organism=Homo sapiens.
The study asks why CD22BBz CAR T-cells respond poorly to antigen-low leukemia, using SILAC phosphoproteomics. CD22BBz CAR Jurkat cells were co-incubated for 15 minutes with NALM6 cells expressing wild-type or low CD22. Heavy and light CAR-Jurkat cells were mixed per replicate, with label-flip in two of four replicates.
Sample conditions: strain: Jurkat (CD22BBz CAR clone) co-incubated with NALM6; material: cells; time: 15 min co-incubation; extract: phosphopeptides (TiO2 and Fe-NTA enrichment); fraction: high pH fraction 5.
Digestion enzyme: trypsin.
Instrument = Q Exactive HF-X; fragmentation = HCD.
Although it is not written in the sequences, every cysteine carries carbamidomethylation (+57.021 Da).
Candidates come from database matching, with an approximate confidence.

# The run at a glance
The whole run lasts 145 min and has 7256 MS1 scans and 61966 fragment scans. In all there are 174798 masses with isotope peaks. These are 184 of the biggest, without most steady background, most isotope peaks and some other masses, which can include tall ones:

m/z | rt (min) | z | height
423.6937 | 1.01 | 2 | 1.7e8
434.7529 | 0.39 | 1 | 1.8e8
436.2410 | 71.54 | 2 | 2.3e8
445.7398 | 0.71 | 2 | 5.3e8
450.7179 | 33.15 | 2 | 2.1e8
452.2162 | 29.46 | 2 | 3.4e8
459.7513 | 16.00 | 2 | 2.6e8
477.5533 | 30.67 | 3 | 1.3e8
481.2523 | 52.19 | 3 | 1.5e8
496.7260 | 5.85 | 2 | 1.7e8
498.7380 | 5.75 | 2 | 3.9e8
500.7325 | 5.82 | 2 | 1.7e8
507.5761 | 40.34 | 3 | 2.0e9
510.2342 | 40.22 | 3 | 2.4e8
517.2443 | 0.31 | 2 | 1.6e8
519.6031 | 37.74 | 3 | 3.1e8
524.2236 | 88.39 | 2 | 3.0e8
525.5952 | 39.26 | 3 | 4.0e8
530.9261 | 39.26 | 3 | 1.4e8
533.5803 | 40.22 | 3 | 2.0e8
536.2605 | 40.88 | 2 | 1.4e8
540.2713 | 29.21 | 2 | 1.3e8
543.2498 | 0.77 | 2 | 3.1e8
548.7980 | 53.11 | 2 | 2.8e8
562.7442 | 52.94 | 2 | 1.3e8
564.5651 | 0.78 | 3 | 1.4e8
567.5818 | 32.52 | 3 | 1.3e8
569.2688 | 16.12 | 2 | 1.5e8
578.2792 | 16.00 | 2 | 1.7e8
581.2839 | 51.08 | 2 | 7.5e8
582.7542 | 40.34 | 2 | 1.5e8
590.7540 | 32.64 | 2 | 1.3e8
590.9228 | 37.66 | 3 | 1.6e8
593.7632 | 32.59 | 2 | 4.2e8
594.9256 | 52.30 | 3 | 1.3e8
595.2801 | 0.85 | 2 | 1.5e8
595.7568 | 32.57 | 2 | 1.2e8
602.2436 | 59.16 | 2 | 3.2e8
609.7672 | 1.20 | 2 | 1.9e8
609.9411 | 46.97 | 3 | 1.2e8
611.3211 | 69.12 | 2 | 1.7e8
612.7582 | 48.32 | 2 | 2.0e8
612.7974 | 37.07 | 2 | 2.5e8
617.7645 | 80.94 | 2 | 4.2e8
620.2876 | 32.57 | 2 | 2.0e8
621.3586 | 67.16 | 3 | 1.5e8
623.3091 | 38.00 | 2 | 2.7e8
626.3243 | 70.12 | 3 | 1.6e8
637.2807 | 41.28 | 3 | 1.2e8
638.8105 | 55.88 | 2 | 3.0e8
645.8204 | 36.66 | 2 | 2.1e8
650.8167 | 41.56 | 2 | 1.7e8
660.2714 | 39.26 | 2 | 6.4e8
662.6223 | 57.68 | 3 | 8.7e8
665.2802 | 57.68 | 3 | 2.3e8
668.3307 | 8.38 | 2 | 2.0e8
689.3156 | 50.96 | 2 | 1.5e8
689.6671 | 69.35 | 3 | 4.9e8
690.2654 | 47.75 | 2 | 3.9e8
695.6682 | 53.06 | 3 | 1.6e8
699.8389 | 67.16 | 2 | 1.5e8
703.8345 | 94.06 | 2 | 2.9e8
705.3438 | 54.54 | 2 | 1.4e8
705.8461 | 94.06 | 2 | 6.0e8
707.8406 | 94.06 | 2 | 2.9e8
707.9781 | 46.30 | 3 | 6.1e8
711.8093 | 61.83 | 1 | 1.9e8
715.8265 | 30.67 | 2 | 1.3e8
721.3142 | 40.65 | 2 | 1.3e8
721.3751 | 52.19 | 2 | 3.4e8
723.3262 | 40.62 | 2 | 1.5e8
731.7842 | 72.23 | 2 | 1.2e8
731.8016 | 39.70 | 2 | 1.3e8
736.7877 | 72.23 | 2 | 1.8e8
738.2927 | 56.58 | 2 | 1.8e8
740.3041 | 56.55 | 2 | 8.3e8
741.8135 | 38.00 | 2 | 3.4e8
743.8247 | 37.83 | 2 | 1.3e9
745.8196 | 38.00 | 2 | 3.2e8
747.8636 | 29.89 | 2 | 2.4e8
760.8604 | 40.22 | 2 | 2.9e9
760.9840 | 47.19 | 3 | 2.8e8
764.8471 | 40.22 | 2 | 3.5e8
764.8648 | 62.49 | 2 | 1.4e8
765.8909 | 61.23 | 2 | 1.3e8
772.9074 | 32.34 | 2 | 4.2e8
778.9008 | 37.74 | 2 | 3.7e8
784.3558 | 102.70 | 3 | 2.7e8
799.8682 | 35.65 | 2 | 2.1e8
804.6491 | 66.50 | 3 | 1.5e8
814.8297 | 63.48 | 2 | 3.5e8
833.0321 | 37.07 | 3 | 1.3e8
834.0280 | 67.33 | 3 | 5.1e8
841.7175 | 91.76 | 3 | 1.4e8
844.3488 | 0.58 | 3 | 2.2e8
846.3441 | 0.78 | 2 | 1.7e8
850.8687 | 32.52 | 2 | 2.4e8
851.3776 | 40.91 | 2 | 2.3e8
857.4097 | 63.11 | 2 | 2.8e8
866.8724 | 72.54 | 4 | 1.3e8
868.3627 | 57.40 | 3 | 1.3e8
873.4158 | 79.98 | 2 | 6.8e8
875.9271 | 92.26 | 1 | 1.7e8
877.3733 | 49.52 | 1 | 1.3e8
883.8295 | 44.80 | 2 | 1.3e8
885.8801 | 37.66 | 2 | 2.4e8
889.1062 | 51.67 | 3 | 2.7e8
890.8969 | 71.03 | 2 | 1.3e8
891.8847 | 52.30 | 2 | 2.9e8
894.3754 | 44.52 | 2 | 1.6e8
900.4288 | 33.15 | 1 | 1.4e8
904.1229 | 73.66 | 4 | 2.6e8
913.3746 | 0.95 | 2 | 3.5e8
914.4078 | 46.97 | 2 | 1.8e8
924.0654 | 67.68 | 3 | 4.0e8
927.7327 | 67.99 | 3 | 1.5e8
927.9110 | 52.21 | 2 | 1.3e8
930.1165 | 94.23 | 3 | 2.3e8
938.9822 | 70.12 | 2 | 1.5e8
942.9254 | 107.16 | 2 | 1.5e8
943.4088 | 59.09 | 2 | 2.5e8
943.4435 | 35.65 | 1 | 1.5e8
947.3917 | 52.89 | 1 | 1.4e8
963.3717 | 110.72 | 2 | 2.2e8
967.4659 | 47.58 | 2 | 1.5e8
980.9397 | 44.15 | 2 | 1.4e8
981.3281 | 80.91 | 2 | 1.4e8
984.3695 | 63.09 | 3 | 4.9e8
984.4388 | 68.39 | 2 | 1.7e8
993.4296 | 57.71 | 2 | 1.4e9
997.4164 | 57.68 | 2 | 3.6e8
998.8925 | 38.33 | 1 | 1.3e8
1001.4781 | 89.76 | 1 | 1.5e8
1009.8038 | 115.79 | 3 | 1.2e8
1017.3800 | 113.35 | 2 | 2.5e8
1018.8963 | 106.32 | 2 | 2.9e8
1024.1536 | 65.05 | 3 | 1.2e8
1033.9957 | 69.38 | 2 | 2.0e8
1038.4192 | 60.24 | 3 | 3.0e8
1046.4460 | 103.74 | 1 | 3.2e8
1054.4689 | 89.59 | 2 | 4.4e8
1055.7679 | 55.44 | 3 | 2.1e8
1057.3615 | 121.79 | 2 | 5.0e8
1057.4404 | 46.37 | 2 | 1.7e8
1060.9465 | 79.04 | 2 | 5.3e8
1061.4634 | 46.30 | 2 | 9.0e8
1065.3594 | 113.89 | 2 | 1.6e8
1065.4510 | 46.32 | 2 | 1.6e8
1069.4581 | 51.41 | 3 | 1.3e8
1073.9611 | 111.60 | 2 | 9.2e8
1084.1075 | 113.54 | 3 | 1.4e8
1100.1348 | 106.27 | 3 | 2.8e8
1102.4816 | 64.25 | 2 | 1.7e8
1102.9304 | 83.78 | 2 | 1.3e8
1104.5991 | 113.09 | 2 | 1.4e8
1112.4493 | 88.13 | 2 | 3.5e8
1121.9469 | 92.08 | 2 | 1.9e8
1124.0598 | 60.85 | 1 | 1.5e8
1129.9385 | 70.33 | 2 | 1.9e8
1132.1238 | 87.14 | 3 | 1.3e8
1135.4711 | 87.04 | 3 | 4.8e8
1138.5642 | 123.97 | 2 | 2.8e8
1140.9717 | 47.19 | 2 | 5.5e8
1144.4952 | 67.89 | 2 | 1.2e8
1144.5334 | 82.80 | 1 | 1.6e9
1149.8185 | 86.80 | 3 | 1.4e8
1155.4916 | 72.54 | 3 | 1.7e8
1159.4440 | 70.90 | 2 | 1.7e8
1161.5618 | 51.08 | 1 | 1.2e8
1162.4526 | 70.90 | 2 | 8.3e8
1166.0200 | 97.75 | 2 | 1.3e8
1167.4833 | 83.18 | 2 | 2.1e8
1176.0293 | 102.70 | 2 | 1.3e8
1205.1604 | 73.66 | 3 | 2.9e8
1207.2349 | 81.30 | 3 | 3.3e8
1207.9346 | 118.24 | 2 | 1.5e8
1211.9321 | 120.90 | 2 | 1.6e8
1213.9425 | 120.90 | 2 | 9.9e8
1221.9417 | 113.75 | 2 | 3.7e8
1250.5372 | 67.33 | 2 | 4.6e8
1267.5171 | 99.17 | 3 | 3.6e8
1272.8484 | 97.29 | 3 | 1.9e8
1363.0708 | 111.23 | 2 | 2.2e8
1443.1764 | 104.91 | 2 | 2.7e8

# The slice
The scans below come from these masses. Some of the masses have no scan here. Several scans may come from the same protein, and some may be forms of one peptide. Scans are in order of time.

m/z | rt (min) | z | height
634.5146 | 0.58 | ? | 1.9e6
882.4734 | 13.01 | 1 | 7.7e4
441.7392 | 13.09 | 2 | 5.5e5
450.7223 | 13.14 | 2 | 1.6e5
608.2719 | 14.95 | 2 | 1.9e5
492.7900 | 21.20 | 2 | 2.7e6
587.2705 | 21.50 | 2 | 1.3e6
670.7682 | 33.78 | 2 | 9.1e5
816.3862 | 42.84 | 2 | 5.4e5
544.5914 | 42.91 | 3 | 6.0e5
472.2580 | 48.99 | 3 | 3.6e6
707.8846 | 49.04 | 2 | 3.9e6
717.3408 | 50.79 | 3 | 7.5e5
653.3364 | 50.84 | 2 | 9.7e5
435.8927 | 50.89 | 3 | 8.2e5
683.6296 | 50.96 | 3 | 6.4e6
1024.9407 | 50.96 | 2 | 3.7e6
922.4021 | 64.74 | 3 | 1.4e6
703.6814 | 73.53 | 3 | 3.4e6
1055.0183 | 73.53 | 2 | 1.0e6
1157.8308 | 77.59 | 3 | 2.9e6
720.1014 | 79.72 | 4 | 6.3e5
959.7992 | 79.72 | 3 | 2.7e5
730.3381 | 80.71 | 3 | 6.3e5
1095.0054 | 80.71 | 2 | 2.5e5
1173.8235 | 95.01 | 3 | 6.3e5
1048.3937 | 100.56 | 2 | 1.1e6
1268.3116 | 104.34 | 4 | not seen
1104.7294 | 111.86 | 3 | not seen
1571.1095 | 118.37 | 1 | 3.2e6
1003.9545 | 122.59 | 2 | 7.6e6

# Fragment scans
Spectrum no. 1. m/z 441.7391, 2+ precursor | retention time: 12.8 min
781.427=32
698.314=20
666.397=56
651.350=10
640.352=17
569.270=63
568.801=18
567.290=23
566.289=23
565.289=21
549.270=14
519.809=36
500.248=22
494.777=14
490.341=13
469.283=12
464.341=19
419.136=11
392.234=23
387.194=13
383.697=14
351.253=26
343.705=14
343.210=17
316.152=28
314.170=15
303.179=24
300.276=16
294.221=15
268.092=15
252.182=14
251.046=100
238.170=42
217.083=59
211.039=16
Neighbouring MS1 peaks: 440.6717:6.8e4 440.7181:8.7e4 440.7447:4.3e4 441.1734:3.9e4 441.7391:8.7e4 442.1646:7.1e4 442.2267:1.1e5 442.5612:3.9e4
What it could be:
- TDSDIISK[Label:2H(4)] (very strong, 99%)
Fragment annotation: 217.083 (b2), 238.170 (y2), 316.152 (int. SDI), 351.253 (y3), 419.136 (b4), 464.341 (y4), 666.397 (y6), 781.427 (y7)

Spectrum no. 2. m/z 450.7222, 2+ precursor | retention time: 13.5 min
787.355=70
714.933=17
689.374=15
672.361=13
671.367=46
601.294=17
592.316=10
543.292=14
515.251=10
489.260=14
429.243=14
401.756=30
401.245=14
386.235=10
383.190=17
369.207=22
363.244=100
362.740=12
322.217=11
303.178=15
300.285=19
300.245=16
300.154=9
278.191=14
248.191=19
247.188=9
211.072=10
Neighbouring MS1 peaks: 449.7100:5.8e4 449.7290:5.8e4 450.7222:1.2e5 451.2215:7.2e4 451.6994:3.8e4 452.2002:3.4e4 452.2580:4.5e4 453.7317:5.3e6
What it could be:
- IGEVSS[Phospho]PK[Label:2H(4)] (very weak, 35%)
Fragment annotation: 248.191 (y2), 300.154 (b3), 601.294 (y5), 689.374 (y7-H3PO4), 787.355 (y7)

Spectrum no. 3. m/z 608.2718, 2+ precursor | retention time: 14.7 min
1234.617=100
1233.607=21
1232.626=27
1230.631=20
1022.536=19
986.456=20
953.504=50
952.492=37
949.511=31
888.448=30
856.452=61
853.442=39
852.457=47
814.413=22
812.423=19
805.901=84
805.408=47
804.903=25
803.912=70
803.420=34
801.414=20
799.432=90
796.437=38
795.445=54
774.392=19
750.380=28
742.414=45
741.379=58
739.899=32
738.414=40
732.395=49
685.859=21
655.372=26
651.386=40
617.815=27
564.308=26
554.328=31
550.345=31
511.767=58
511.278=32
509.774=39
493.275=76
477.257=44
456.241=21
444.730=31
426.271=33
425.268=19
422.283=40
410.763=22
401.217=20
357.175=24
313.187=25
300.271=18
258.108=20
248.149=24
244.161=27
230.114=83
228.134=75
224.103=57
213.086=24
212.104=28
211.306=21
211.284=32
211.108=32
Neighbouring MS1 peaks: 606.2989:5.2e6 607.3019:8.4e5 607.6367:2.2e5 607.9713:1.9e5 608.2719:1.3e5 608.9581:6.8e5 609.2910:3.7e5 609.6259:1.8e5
What it could be:
- TQSS[Phospho]PAAPGGMK[Label:2H(4)] (moderate, 75%)
Fragment annotation: 212.104 (b2-H2O), 213.086 (b2-NH3), 230.114 (b2), 401.217 (y9-H3PO4 2+), 444.730 (y10-H3PO4 2+), 493.275 (y5), 564.308 (y6), 732.395 (y8), 801.414 (y9-H3PO4), 888.448 (y10-H3PO4)

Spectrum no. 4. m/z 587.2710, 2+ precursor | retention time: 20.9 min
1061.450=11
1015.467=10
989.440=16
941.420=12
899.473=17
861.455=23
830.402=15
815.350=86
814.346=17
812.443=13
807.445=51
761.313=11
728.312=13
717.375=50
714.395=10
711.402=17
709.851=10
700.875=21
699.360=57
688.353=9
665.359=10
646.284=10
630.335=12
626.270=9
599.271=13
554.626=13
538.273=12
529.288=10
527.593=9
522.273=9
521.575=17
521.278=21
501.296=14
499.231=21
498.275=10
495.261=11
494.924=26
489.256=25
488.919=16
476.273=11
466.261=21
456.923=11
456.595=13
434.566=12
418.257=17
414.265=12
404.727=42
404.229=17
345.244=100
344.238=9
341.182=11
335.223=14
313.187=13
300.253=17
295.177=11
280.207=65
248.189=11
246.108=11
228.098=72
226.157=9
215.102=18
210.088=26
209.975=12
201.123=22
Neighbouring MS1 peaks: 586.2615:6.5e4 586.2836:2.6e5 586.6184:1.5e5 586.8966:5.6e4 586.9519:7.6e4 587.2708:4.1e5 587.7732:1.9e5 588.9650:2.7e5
What it could be:
- ASSLSESS[Phospho]PPK[Label:2H(4)] (strong, 90%)
- ASSLSES[Phospho]SPPK[Label:2H(4)] (very weak, 10%)
Localization is not certain.
Fragment annotation for the first candidate: 228.098 (b3-H2O), 246.108 (b3), 248.189 (y2), 341.182 (b4-H2O), 345.244 (y3), 414.265 (y4-H3PO4), 499.231 (y9-H2O 2+), 501.296 (y5-H3PO4), 538.273 (prec-H3PO4 2+), 599.271 (y5), 630.335 (y6-H3PO4), 717.375 (y7-H3PO4), 728.312 (y6), 815.350 (y7), 1015.467 (y9)

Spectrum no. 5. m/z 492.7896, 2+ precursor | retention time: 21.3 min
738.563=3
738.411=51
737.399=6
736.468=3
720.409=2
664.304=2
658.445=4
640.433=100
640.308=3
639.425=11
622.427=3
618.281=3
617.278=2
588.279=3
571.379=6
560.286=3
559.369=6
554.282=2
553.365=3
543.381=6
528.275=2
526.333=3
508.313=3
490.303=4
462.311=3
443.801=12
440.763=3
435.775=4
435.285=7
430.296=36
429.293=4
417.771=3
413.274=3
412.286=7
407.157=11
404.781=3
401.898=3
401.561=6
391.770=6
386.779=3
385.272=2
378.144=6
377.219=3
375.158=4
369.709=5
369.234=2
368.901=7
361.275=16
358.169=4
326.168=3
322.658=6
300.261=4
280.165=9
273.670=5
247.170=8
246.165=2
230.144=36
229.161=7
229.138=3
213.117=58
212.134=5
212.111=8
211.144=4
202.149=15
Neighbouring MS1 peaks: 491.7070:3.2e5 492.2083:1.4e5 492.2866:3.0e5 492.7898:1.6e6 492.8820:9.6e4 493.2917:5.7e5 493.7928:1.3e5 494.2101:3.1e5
What it could be:
- NK[Label:2H(4)]PLS[Phospho]PIK[Label:2H(4)] (very strong, 99%)
Fragment annotation: 211.144 (int. PL), 229.161 (b4 2+), 230.144 (b2-NH3), 247.170 (b2), 361.275 (y3), 369.709 (y6 2+), 378.144 (int. PLS[Phospho]), 386.779 (y7-H3PO4 2+), 430.296 (y4-H3PO4), 435.775 (y7 2+), 443.801 (prec-H3PO4 2+), 526.333 (b5-H3PO4), 528.275 (y4), 543.381 (y5-H3PO4), 588.279 (int. PLS[Phospho]PI), 640.433 (y6-H3PO4), 720.409 (y6-H2O), 736.468 (b7-H3PO4), 738.411 (y6)

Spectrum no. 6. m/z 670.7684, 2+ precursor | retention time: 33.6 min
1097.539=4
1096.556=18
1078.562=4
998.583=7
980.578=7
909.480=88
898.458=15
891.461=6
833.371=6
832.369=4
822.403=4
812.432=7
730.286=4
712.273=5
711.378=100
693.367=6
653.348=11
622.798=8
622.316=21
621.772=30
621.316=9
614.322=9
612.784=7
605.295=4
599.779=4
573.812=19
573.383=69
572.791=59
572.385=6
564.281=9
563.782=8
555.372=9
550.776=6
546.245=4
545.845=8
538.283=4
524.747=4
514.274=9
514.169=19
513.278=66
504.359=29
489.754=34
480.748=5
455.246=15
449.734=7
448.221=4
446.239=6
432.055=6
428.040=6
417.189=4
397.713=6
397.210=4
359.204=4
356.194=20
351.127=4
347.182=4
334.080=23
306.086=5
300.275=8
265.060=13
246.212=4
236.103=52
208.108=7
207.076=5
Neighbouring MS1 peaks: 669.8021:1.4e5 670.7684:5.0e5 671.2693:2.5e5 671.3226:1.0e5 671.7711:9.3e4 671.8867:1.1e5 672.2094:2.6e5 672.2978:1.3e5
What it could be:
- S[Phospho]PS[Phospho]PTPTPGPSR (very strong, 99%)
Fragment annotation: 265.060 (b2), 334.080 (b3-H3PO4), 347.182 (y7-H2O 2+), 356.194 (y7 2+), 359.204 (y3), 397.210 (int. PTPT), 397.713 (y8-H2O 2+), 432.055 (b3), 446.239 (y9-H2O 2+), 455.246 (y9 2+), 489.754 (y10-H3PO4 2+), 513.278 (y5), 538.283 (y11-H3PO4 2+), 614.322 (y6), 621.772 (prec-H3PO4 2+), 693.367 (y7-H2O), 711.378 (y7), 730.286 (b7-H3PO4), 812.432 (y8), 891.461 (y9-H2O), 909.480 (y9)

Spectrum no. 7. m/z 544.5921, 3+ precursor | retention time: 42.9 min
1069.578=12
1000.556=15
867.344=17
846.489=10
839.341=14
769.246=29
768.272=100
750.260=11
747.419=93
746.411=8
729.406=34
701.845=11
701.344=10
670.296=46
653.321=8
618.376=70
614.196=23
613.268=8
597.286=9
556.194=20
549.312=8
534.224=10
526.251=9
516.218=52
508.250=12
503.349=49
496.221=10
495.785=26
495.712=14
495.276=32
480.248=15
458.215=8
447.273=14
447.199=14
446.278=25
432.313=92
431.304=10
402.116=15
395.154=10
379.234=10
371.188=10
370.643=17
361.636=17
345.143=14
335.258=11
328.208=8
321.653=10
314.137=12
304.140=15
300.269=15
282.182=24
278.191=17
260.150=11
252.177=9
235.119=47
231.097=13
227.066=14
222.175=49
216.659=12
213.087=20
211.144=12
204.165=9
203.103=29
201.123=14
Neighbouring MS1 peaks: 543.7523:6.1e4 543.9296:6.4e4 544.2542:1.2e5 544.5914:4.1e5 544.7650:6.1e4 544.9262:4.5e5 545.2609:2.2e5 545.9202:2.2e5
What it could be:
- ETPHS[Phospho]PGVEDAPIAK[Label:2H(4)] (strong, 85%)
- ET[Phospho]PHSPGVEDAPIAK[Label:2H(4)] (very weak, 15%)
Localization is not certain.
Fragment annotation for the first candidate: 203.103 (a2), 204.165 (y2-H2O), 211.144 (int. PI), 213.087 (b2-H2O), 216.659 (y4 2+), 222.175 (y2), 231.097 (b2), 235.119 (int. PH), 252.177 (y5 2+), 282.182 (int. API), 335.258 (y3), 402.116 (int. PHS[Phospho]), 432.313 (y4), 447.199 (b4-H2O), 503.349 (y5), 516.218 (b10-H3PO4 2+), 534.224 (b5-H3PO4), 556.194 (int. PHS[Phospho]PG), 614.196 (b5-H2O), 618.376 (y6), 701.344 (y13 2+), 701.845 (y13 2+ isotope), 729.406 (y7-H2O), 747.419 (y7), 768.272 (b7-H2O), 846.489 (y8), 867.344 (b8-H2O), 1000.556 (y10), 1069.578 (y11-H3PO4)

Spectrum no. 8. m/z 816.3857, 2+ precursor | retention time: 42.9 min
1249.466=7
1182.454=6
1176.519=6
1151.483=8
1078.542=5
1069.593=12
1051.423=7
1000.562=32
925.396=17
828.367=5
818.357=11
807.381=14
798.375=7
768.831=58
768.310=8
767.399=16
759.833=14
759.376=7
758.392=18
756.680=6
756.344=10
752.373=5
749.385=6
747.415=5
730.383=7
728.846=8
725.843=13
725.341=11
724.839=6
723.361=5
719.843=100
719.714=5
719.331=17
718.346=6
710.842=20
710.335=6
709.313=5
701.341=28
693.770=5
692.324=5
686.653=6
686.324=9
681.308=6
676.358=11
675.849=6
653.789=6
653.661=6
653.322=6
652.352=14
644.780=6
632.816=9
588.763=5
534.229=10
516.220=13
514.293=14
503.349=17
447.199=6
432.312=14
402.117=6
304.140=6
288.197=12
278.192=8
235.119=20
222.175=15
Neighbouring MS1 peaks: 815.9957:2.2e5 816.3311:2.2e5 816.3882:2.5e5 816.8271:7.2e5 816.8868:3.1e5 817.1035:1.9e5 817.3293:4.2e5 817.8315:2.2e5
Same neutral mass as scan 7, at another charge and at about the same time. The peaks in common include that scan's y2, y4, y5, y7, y10 and y13 2+.
What it could be:
- ETPHS[Phospho]PGVEDAPIAK[Label:2H(4)] (very strong, 99%)
Fragment annotation: 222.175 (y2), 402.117 (int. PHS[Phospho]), 432.312 (y4), 447.199 (b4-H2O), 503.349 (y5), 534.229 (b5-H3PO4), 652.352 (y13-H3PO4 2+), 701.341 (y13 2+), 747.415 (y7), 767.399 (prec-H3PO4 2+), 807.381 (prec-H2O 2+), 1000.562 (y10), 1069.593 (y11-H3PO4), 1182.454 (b11-H2O)

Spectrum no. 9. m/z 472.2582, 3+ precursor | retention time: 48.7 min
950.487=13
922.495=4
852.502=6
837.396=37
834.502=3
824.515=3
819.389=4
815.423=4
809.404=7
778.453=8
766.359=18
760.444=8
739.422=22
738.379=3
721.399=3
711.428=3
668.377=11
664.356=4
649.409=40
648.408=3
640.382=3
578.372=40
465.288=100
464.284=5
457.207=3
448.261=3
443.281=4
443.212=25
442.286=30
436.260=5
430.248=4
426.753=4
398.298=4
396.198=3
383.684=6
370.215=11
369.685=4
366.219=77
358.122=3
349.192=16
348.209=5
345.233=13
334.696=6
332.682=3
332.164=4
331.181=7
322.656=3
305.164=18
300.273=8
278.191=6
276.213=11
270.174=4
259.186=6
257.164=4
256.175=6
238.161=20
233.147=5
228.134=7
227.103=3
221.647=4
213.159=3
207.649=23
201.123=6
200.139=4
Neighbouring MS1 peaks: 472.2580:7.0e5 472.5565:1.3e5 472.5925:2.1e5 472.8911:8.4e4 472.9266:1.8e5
What it could be:
- LR[Label:13C(6)]S[Phospho]PPEALVQGR[Label:13C(6)] (very strong, 99%)
Fragment annotation: 200.139 (int. VQ-CO), 213.159 (int. LV), 221.647 (b4-H3PO4 2+), 227.103 (int. PE), 228.134 (int. VQ), 233.147 (y4 2+), 238.161 (y2), 259.186 (b2-NH3), 270.174 (b5-H3PO4 2+), 276.213 (b2), 334.696 (b6-H3PO4 2+), 345.233 (b3-H3PO4), 348.209 (y3-H2O), 349.192 (y3-NH3), 366.219 (y3), 370.215 (b7-H3PO4 2+), 383.684 (b6 2+), 426.753 (b8-H3PO4 2+), 442.286 (b4-H3PO4), 443.212 (b3), 448.261 (y4-NH3), 465.288 (y4), 578.372 (y5), 649.409 (y6), 668.377 (b6-H3PO4), 739.422 (b7-H3PO4), 760.444 (y7-H2O), 766.359 (b6), 778.453 (y7), 809.404 (a7), 819.389 (b7-H2O), 837.396 (b7), 852.502 (b8-H3PO4), 950.487 (b8)

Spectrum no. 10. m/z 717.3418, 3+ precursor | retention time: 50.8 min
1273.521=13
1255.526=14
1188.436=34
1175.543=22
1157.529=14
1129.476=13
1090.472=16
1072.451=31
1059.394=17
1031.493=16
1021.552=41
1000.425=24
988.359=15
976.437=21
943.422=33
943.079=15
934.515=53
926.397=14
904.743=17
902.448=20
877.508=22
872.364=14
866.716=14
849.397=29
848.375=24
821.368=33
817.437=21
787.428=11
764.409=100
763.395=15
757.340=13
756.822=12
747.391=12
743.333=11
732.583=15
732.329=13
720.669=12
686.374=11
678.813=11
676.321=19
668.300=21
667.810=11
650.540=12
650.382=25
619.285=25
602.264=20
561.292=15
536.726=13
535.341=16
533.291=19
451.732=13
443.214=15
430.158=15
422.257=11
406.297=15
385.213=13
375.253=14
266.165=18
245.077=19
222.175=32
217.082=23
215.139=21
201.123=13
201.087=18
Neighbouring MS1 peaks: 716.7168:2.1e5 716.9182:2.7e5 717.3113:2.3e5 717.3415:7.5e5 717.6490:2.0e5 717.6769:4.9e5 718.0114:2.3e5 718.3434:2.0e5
What it could be:
- K[Label:2H(4)]ELS[Phospho]QNTDESGLNDEAIAK[Label:2H(4)] (strong, 95%)
- K[Label:2H(4)]ELSQNT[Phospho]DESGLNDEAIAK[Label:2H(4)] (very weak, 5%)
Localization is not certain.
Fragment annotation for the first candidate: 222.175 (y2), 375.253 (b3), 406.297 (y4), 430.158 (int. NDEA), 451.732 (b8-H3PO4 2+), 535.341 (y5), 686.374 (b6-H3PO4), 747.391 (y7-NH3), 764.409 (y7), 787.428 (b7-H3PO4), 877.508 (y8), 902.448 (b8-H3PO4), 934.515 (y9), 1000.425 (b8), 1021.552 (y10), 1031.493 (b9-H3PO4), 1129.476 (b9), 1175.543 (b11-H3PO4), 1255.526 (b11-H2O), 1273.521 (b11)

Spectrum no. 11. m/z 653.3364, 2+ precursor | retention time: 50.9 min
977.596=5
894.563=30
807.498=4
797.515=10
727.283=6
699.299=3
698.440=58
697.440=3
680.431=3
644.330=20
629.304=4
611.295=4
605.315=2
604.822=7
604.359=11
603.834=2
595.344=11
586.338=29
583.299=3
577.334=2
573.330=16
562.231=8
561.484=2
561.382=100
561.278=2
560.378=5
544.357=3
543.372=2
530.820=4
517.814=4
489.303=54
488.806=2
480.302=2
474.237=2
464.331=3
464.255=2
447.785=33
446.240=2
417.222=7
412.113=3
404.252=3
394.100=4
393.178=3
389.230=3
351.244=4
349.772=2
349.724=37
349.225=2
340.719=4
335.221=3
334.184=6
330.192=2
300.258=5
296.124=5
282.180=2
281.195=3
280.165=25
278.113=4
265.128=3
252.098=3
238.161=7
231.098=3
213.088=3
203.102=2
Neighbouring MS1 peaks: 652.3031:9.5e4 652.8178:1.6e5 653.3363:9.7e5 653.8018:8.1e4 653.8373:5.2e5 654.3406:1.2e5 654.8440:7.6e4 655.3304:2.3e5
What it could be:
- ETT[Phospho]PVHPLLGR[Label:13C(6)] (very strong, 99%)
Fragment annotation: 203.102 (a2), 213.088 (b2-H2O), 231.098 (b2), 238.161 (y2), 281.195 (y5 2+), 349.724 (y6 2+), 351.244 (y3), 394.100 (b3-H2O), 412.113 (b3), 447.785 (y8 2+), 464.331 (y4), 489.303 (y9-H3PO4 2+), 544.357 (y5-NH3), 561.382 (y5), 644.330 (prec-H2O 2+), 698.440 (y6), 727.283 (b6-H2O), 797.515 (y7), 894.563 (y8), 977.596 (y9-H3PO4)

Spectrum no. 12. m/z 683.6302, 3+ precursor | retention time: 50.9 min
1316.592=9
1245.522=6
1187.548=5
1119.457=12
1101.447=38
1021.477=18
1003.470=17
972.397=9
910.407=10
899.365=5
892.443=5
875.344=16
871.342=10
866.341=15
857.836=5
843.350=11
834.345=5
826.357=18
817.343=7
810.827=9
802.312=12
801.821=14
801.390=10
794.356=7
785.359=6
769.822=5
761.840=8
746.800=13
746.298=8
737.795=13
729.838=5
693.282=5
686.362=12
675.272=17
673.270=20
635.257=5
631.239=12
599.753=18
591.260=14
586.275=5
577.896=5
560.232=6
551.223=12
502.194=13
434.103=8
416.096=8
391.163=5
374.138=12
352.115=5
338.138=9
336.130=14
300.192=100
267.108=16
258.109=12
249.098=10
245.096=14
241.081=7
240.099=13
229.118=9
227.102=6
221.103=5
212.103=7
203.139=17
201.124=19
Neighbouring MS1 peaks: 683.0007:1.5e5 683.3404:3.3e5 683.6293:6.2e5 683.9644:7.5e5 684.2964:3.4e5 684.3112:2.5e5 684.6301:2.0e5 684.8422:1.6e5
What it could be:
- EHS[Phospho]PR[Label:13C(6)]PAEEPM[Oxidation]EQEPAL (very strong, 99%)
Fragment annotation: 203.139 (y2), 227.102 (int. EP), 240.099 (int. EQ-H2O), 245.096 (int. PM[Oxidation]), 249.098 (b2-H2O), 258.109 (int. EQ), 267.108 (b2), 300.192 (y3), 336.130 (b3-H3PO4), 338.138 (b5-H2O 2+), 374.138 (int. EPM[Oxidation]), 416.096 (b3-H2O), 434.103 (b3), 502.194 (int. PM[Oxidation]EQ), 551.223 (b9-H2O 2+), 560.232 (b9 2+), 599.753 (b10-H2O 2+), 631.239 (int. PM[Oxidation]EQE), 673.270 (b11-H2O 2+), 675.272 (b5-H2O), 693.282 (b5), 737.795 (b12-H2O 2+), 746.800 (b12 2+), 761.840 (b13-H3PO4 2+), 801.821 (b13-H2O 2+), 802.312 (b13-NH3 2+), 810.827 (b13 2+), 826.357 (b14-H3PO4 2+), 866.341 (b14-H2O 2+), 875.344 (b14 2+), 892.443 (b8-H3PO4), 910.407 (b16-H3PO4 2+), 972.397 (b8-H2O), 1021.477 (b9-H3PO4), 1101.447 (b9-H2O), 1119.457 (b9)

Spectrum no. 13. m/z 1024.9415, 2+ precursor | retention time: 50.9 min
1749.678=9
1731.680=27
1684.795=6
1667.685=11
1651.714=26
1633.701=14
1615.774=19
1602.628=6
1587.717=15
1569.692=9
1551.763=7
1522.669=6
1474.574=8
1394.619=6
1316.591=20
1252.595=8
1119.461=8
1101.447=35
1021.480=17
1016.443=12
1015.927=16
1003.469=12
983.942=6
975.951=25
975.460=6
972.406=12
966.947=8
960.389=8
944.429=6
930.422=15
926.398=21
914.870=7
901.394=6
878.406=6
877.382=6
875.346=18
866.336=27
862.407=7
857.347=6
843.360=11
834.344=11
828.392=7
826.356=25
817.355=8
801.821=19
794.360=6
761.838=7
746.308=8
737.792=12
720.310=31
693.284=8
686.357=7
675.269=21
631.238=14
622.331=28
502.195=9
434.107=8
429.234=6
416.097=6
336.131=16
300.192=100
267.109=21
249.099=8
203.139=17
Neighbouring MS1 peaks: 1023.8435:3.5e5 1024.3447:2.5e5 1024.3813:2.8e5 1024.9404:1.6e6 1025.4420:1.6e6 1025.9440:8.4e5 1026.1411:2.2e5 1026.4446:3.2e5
Same neutral mass as scan 12, in a different charge state and at about the same time. Recurring here: scan 12's b2, b3, b5, b9, b14 2+, y2 and y3.
What it could be:
- EHS[Phospho]PR[Label:13C(6)]PAEEPM[Oxidation]EQEPAL (very strong, 99%)
Fragment annotation: 203.139 (y2), 249.099 (b2-H2O), 267.109 (b2), 300.192 (y3), 336.131 (b3-H3PO4), 416.097 (b3-H2O), 429.234 (y4), 434.107 (b3), 502.195 (int. PM[Oxidation]EQ), 631.238 (int. PM[Oxidation]EQE), 675.269 (b5-H2O), 686.357 (int. PR[Label:13C(6)]PAEE), 693.284 (b5), 737.792 (b12-H2O 2+), 761.838 (b13-H3PO4 2+), 801.821 (b13-H2O 2+), 826.356 (b14-H3PO4 2+), 843.360 (b7-H2O), 866.336 (b14-H2O 2+), 875.346 (b14 2+), 914.870 (b15-H2O 2+), 930.422 (y8), 972.406 (b8-H2O), 975.951 (prec-H3PO4 2+), 1015.927 (prec-H2O 2+), 1016.443 (prec-NH3 2+), 1021.480 (b9-H3PO4), 1101.447 (b9-H2O), 1119.461 (b9), 1394.619 (b12-H3PO4), 1474.574 (b12-H2O), 1522.669 (b13-H3PO4), 1602.628 (b13-H2O), 1615.774 (y14), 1651.714 (b14-H3PO4), 1684.795 (y15-H3PO4), 1731.680 (b14-H2O), 1749.678 (b14)

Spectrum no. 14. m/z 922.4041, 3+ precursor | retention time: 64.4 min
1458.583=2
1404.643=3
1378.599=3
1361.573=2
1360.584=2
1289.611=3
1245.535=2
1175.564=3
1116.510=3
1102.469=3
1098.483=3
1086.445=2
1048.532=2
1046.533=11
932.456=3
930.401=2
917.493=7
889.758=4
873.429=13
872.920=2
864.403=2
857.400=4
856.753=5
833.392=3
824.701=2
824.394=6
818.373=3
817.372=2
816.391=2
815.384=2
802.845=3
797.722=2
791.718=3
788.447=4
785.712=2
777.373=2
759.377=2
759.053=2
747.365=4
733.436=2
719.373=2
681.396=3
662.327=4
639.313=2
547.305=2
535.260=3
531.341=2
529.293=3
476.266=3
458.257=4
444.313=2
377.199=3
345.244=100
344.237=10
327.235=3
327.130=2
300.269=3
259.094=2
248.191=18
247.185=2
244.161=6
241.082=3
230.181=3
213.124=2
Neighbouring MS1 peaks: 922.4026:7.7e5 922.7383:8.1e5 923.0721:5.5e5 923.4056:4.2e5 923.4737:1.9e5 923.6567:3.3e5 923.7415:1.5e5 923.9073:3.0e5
What it could be:
- EK[Label:2H(4)]DVADGNVS[Phospho]DFDNEEEEQSVPPK[Label:2H(4)] (very strong, 99%)
Fragment annotation: 230.181 (y2-H2O), 241.082 (int. EE-H2O), 244.161 (b2-H2O), 248.191 (y2), 259.094 (int. EE), 327.235 (y3-H2O), 345.244 (y3), 377.199 (b3), 444.313 (y4), 458.257 (b4-H2O), 476.266 (b4), 529.293 (b5-H2O), 531.341 (y5), 547.305 (b5), 662.327 (b6), 788.447 (y7), 815.384 (b8-H2O), 816.391 (b8-H2O isotope), 833.392 (b8), 889.758 (prec-H3PO4 3+), 917.493 (y8), 932.456 (b9), 1046.533 (y9), 1116.510 (b11-H3PO4), 1175.564 (y10), 1289.611 (y11), 1361.573 (b12), 1378.599 (b13-H3PO4), 1404.643 (y12), 1458.583 (b13-H2O)

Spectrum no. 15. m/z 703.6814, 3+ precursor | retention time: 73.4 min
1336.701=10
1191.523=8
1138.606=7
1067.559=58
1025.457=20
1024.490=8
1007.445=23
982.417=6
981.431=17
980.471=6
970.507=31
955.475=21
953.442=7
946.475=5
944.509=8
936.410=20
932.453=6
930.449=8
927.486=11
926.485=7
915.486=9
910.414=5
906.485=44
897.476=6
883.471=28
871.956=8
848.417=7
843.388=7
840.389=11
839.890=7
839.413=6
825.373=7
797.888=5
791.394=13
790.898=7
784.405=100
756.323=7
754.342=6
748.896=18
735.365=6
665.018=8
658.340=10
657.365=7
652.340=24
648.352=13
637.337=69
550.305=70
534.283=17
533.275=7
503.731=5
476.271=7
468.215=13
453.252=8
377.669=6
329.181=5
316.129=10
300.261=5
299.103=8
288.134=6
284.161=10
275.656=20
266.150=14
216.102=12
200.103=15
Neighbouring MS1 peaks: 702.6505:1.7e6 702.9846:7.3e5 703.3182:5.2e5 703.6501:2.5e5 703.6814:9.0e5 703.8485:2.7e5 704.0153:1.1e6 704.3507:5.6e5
What it could be:
- QAPFR[Label:13C(6)]S[Phospho]PTAPSVFSPTGNR[Label:13C(6)] (very strong, 98%)
Fragment annotation: 200.103 (b2), 266.150 (int. PSV-H2O), 275.656 (y5 2+), 284.161 (int. PSV), 453.252 (y4), 533.275 (y5-NH3), 534.283 (y10 2+), 550.305 (y5), 637.337 (y6), 756.323 (b6-NH3), 784.405 (y7), 883.471 (y8), 906.485 (y17-H3PO4 2+), 944.509 (b9-H3PO4), 946.475 (y17-H2O 2+), 953.442 (b8-H2O), 955.475 (y17 2+), 970.507 (y9), 1025.457 (b9-NH3), 1067.559 (y10), 1138.606 (y11), 1336.701 (y13)

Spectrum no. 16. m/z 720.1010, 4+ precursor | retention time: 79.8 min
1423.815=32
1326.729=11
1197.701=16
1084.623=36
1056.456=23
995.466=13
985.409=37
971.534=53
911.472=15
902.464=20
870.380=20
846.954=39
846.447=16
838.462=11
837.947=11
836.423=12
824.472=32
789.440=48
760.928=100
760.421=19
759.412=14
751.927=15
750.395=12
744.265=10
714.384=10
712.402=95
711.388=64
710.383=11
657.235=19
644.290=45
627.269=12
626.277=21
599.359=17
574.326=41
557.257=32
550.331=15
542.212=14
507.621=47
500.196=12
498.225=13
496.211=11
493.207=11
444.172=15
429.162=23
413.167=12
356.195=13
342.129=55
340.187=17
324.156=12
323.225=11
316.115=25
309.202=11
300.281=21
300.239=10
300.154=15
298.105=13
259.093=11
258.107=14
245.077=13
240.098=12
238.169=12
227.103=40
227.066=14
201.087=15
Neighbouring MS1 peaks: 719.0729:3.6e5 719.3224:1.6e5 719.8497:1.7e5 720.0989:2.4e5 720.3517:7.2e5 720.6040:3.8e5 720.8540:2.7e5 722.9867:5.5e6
What it could be:
- IGEEQSPEDAEDGPPELLFIHGGHTAK[Label:2H(4)] (very strong, 99%)
Fragment annotation: 201.087 (int. AE), 227.066 (int. ED-H2O), 227.103 (int. PE), 240.098 (int. EQ-H2O), 245.077 (int. ED), 258.107 (int. EQ), 259.093 (int. EE), 298.105 (int. GEE-H2O), 300.154 (b3), 316.115 (int. GEE), 323.225 (y3), 324.156 (int. PPE), 340.187 (int. PEL), 342.129 (int. PED), 356.195 (y7 2+), 413.167 (int. PEDA), 429.162 (int. SPED), 444.172 (int. GEEQ), 507.621 (y14 3+), 542.212 (int. PEDAE), 557.257 (b5), 574.326 (y6), 599.359 (y11 2+), 626.277 (b6-H2O), 627.269 (b6-NH3), 644.290 (b6), 657.235 (int. PEDAED), 711.388 (y7), 712.402 (y13 2+), 751.927 (y14-H2O 2+), 760.928 (y14 2+), 789.440 (y15 2+), 824.472 (y8), 837.947 (y16-H2O 2+), 846.954 (y16 2+), 870.380 (b8), 902.464 (y17-H2O 2+), 911.472 (y17 2+), 971.534 (y9), 985.409 (b9), 1056.456 (b10), 1084.623 (y10), 1197.701 (y11), 1326.729 (y12), 1423.815 (y13)

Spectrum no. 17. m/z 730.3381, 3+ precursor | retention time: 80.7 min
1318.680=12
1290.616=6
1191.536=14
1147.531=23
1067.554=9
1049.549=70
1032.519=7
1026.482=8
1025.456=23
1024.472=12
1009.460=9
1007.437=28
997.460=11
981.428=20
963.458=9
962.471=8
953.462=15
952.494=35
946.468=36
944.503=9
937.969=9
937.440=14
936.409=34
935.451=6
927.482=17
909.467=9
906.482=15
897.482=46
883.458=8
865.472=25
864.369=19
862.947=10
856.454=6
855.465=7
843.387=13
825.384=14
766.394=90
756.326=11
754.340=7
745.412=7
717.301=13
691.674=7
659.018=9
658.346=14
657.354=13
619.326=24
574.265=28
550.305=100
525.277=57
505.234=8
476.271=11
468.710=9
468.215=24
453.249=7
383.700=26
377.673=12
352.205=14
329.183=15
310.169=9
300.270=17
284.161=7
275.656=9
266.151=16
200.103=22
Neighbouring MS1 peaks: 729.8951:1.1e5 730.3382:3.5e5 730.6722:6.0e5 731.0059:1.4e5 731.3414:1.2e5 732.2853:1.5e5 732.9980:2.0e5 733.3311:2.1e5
Compared with scan 15, the neutral mass is about 79.97 Da heavier. Shared peaks include scan 15's b2, y4, y5 and y5 2+. Shifted by that mass, divided by the ion's charge: scan 15's y6 to 717.301, y7 to 864.369, y10 to 1147.531, y10 2+ to 574.265.
What it could be:
- QAPFR[Label:13C(6)]S[Phospho]PTAPSVFS[Phospho]PTGNR[Label:13C(6)] (very strong, 98%)
Fragment annotation: 200.103 (b2), 266.151 (int. PSV-H2O), 275.656 (y5 2+), 284.161 (int. PSV), 310.169 (y6-H3PO4 2+), 352.205 (y3), 383.700 (y7-H3PO4 2+), 453.249 (y4), 525.277 (y10-H3PO4 2+), 550.305 (y5), 574.265 (y10 2+), 619.326 (y6-H3PO4), 717.301 (y6), 756.326 (b6-NH3), 766.394 (y7-H3PO4), 864.369 (y7), 865.472 (y8-H3PO4), 944.503 (b9-H3PO4), 946.468 (y17-H3PO4 2+), 952.494 (y9-H3PO4), 1024.472 (b9-H2O), 1025.456 (b9-NH3), 1049.549 (y10-H3PO4), 1147.531 (y10), 1318.680 (y13-H3PO4)

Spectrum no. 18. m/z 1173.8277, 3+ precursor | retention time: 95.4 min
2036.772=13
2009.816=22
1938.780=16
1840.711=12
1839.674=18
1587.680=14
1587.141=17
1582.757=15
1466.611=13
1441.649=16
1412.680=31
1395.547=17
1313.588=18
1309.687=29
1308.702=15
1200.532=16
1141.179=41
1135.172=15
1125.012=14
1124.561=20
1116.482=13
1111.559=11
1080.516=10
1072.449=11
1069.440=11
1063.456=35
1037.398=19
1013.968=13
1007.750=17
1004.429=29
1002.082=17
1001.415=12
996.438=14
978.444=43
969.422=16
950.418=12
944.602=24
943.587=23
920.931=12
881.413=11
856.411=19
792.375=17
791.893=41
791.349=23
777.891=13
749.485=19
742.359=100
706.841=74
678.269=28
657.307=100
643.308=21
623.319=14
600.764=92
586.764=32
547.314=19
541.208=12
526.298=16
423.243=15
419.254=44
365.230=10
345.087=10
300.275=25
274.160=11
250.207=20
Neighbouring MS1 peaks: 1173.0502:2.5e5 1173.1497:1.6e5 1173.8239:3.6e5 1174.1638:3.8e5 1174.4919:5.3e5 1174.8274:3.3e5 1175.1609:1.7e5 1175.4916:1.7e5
What it could be: unassigned

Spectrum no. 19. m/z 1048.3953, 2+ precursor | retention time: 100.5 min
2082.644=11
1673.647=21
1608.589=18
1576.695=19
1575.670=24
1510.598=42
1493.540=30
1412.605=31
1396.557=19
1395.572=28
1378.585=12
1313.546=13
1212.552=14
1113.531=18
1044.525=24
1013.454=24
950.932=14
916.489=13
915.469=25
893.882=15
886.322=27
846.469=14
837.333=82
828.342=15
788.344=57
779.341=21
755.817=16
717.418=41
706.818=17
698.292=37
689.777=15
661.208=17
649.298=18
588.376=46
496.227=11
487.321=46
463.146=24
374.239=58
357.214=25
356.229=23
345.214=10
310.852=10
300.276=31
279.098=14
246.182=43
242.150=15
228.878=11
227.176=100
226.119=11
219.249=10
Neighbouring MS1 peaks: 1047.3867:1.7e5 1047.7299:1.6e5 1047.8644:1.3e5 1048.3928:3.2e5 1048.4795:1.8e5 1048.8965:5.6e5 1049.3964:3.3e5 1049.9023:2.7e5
What it could be:
- IIYDS[Phospho]DS[Phospho]ES[Phospho]EETLQVK (strong, 95%)
Fragment annotation: 227.176 (b2), 242.150 (int. LQ), 246.182 (y2), 279.098 (int. YD), 356.229 (y3-H2O), 357.214 (y3-NH3), 374.239 (y3), 487.321 (y4), 588.376 (y5), 717.418 (y6), 846.469 (y7), 886.322 (y14-H3PO4 2+), 915.469 (y8-H3PO4), 1013.454 (y8), 1044.525 (y9-H3PO4), 1493.540 (y12-H3PO4), 1608.589 (y13-H3PO4)

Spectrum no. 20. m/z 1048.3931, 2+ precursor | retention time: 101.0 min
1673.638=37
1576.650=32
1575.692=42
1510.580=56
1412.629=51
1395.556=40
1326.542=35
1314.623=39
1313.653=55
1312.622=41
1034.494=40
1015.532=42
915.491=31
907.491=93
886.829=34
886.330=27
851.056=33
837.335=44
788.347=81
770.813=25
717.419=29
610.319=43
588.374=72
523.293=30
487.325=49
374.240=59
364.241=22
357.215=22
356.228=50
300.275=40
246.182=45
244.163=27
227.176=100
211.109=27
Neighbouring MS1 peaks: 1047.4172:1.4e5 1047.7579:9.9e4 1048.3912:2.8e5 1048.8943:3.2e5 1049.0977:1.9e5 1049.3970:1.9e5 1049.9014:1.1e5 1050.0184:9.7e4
The same precursor as scan 19. Recurring here: scan 19's b2, y2, y3, y4, y5 and y6.
What it could be:
- IIYDS[Phospho]DS[Phospho]ES[Phospho]EETLQVK (moderate, 75%)
- IIY[Phospho]DSDS[Phospho]ES[Phospho]EETLQVK (very weak, 15%)
- IIY[Phospho]DS[Phospho]DSES[Phospho]EETLQVK (very weak, 5%)
Localization is not certain.
Fragment annotation for the first candidate: 227.176 (b2), 246.182 (y2), 356.228 (y3-H2O), 357.215 (y3-NH3), 374.240 (y3), 487.325 (y4), 588.374 (y5), 717.419 (y6), 886.330 (y14-H3PO4 2+), 886.829 (y14-H3PO4 2+ isotope), 1326.542 (y11-H3PO4)

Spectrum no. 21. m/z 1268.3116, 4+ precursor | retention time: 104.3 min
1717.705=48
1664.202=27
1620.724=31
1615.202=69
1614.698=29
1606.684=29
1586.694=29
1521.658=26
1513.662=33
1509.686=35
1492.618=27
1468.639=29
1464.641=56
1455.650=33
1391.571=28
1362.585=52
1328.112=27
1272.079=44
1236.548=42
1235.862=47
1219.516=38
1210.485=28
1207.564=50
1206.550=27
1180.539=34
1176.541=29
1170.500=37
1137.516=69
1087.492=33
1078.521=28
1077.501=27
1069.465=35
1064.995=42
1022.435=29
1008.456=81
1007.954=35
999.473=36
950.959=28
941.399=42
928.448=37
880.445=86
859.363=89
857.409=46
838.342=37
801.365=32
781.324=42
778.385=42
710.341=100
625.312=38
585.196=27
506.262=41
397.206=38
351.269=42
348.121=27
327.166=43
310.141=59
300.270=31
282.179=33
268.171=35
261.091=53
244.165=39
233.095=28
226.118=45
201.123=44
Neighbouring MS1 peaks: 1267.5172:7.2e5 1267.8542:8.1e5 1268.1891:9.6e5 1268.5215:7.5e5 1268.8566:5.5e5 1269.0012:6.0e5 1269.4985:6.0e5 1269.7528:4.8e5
What it could be: no reliable match

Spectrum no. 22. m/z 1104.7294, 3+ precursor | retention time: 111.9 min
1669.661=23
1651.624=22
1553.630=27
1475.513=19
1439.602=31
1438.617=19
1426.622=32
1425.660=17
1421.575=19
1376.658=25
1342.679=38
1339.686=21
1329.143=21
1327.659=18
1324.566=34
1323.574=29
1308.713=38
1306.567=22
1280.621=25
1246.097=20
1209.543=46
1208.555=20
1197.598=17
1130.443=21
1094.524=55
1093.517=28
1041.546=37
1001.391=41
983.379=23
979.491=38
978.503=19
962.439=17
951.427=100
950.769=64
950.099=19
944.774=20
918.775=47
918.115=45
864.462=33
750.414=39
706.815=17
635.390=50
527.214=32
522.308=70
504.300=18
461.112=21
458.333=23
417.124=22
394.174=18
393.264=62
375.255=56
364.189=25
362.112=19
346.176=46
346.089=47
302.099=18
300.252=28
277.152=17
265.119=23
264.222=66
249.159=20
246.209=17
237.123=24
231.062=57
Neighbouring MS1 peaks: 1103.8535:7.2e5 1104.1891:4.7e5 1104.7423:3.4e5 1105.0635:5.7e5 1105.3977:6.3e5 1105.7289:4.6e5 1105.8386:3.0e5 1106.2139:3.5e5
What it could be: no peptide assigned

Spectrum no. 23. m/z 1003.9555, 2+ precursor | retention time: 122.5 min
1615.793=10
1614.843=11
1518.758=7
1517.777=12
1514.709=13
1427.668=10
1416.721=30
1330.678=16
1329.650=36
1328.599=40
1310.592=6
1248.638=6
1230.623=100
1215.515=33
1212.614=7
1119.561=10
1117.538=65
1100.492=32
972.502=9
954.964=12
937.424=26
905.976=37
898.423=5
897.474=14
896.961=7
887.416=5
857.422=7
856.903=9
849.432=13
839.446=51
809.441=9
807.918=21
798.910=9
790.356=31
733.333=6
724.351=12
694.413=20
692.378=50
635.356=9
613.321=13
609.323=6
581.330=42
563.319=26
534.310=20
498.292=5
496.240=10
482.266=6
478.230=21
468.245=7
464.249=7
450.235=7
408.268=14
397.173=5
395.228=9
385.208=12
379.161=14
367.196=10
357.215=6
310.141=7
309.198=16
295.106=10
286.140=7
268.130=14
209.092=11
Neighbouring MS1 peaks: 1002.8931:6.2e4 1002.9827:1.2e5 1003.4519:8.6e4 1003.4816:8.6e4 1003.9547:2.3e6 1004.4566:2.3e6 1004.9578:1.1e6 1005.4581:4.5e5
What it could be:
- LT[Phospho]PTSVLDYFGTGS[Phospho]VQR[Label:13C(6)] (very strong, 98%)
Fragment annotation: 268.130 (int. PTS-H2O), 286.140 (int. PTS), 295.106 (b2), 309.198 (y2), 385.208 (int. PTSV), 395.228 (b4-H3PO4), 408.268 (y3), 482.266 (b5-H3PO4), 498.292 (int. PTSVL), 534.310 (y5-H3PO4), 581.330 (b6-H3PO4), 613.321 (int. PTSVLD), 635.356 (y6-H3PO4), 692.378 (y7-H3PO4), 694.413 (b7-H3PO4), 733.333 (y6), 790.356 (y7), 807.918 (y15-H3PO4 2+), 809.441 (b8-H3PO4), 839.446 (y8-H3PO4), 856.903 (y15 2+), 898.423 (y16-H3PO4 2+), 937.424 (y8), 954.964 (prec-H3PO4 2+), 972.502 (b9-H3PO4), 1100.492 (y9), 1117.538 (y10-H3PO4), 1215.515 (y10), 1230.623 (y11-H3PO4), 1310.592 (y11-H2O), 1328.599 (y11), 1416.721 (y13-H3PO4), 1427.668 (y12), 1514.709 (y13), 1517.777 (y14-H3PO4)

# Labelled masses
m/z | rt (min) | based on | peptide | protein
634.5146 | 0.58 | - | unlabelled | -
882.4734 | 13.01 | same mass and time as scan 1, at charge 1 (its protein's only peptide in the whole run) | TDSDIISK[Label:2H(4)] | SNRPB2 (rests on one peptide)
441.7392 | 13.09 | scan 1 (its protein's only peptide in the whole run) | TDSDIISK[Label:2H(4)] | SNRPB2 (rests on one peptide)
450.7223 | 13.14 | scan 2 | IGEVSS[Phospho]PK[Label:2H(4)] (only a guess) | RFC1, if the peptide is right
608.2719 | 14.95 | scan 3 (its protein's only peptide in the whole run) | TQSS[Phospho]PAAPGGMK[Label:2H(4)] (uncertain) | HDAC5, if the peptide is right (rests on one peptide)
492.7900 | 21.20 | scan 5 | NK[Label:2H(4)]PLS[Phospho]PIK[Label:2H(4)] | RFC1
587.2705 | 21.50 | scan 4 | ASSLSESS[Phospho]PPK[Label:2H(4)] (site uncertain) | LIMA1
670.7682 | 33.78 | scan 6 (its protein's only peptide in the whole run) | S[Phospho]PS[Phospho]PTPTPGPSR | CENPA (rests on one peptide)
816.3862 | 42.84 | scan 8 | ETPHS[Phospho]PGVEDAPIAK[Label:2H(4)] | LIMA1
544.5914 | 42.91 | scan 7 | ETPHS[Phospho]PGVEDAPIAK[Label:2H(4)] (site uncertain) | LIMA1
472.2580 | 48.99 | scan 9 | LR[Label:13C(6)]S[Phospho]PPEALVQGR[Label:13C(6)] | LIMA1
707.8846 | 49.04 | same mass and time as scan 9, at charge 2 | LR[Label:13C(6)]S[Phospho]PPEALVQGR[Label:13C(6)] | LIMA1
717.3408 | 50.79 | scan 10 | K[Label:2H(4)]ELS[Phospho]QNTDESGLNDEAIAK[Label:2H(4)] (site uncertain) | RFC1
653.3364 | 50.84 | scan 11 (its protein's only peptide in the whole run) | ETT[Phospho]PVHPLLGR[Label:13C(6)] | ZNF202 (rests on one peptide)
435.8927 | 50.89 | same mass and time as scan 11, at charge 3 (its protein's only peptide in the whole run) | ETT[Phospho]PVHPLLGR[Label:13C(6)] | ZNF202 (rests on one peptide)
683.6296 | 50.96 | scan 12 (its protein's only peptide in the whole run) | EHS[Phospho]PR[Label:13C(6)]PAEEPM[Oxidation]EQEPAL | HDAC5 (rests on one peptide)
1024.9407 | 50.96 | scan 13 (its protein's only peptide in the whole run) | EHS[Phospho]PR[Label:13C(6)]PAEEPM[Oxidation]EQEPAL | HDAC5 (rests on one peptide)
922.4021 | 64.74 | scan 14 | EK[Label:2H(4)]DVADGNVS[Phospho]DFDNEEEEQSVPPK[Label:2H(4)] | TTI1
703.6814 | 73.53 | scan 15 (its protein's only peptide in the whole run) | QAPFR[Label:13C(6)]S[Phospho]PTAPSVFSPTGNR[Label:13C(6)] | NELFA (rests on one peptide)
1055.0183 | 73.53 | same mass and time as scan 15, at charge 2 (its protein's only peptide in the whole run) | QAPFR[Label:13C(6)]S[Phospho]PTAPSVFSPTGNR[Label:13C(6)] | NELFA (rests on one peptide)
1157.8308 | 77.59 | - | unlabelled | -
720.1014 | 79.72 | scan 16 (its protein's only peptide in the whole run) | IGEEQSPEDAEDGPPELLFIHGGHTAK[Label:2H(4)] | RBBP4 (rests on one peptide)
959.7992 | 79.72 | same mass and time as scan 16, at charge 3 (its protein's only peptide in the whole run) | IGEEQSPEDAEDGPPELLFIHGGHTAK[Label:2H(4)] | RBBP4 (rests on one peptide)
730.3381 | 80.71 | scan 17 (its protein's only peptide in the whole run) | QAPFR[Label:13C(6)]S[Phospho]PTAPSVFS[Phospho]PTGNR[Label:13C(6)] | NELFA (rests on one peptide)
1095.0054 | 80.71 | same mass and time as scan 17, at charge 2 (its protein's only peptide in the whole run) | QAPFR[Label:13C(6)]S[Phospho]PTAPSVFS[Phospho]PTGNR[Label:13C(6)] | NELFA (rests on one peptide)
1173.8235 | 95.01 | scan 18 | unlabelled | -
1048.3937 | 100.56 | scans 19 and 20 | IIYDS[Phospho]DS[Phospho]ES[Phospho]EETLQVK | RFC1
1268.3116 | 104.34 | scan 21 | unlabelled | -
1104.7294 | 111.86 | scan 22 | unlabelled | -
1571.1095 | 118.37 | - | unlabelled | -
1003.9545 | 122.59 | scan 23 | LT[Phospho]PTSVLDYFGTGS[Phospho]VQR[Label:13C(6)] | RFC1

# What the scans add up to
- Scans 4, 7, 8 and 9: 3 peptides of LIM domain and actin-binding protein 1 (LIMA1, Q9UHB6). These scans cover residues 130-141, 367-377 and 486-500 of its 759 residues.
- Scans 5, 10, 19, 20 and 23: 4 peptides of Replication factor C subunit 1 (RFC1, P35251). These scans cover residues 65-80, 152-176 and 187-205 of its 1148 residues. Scan 2 may belong here too.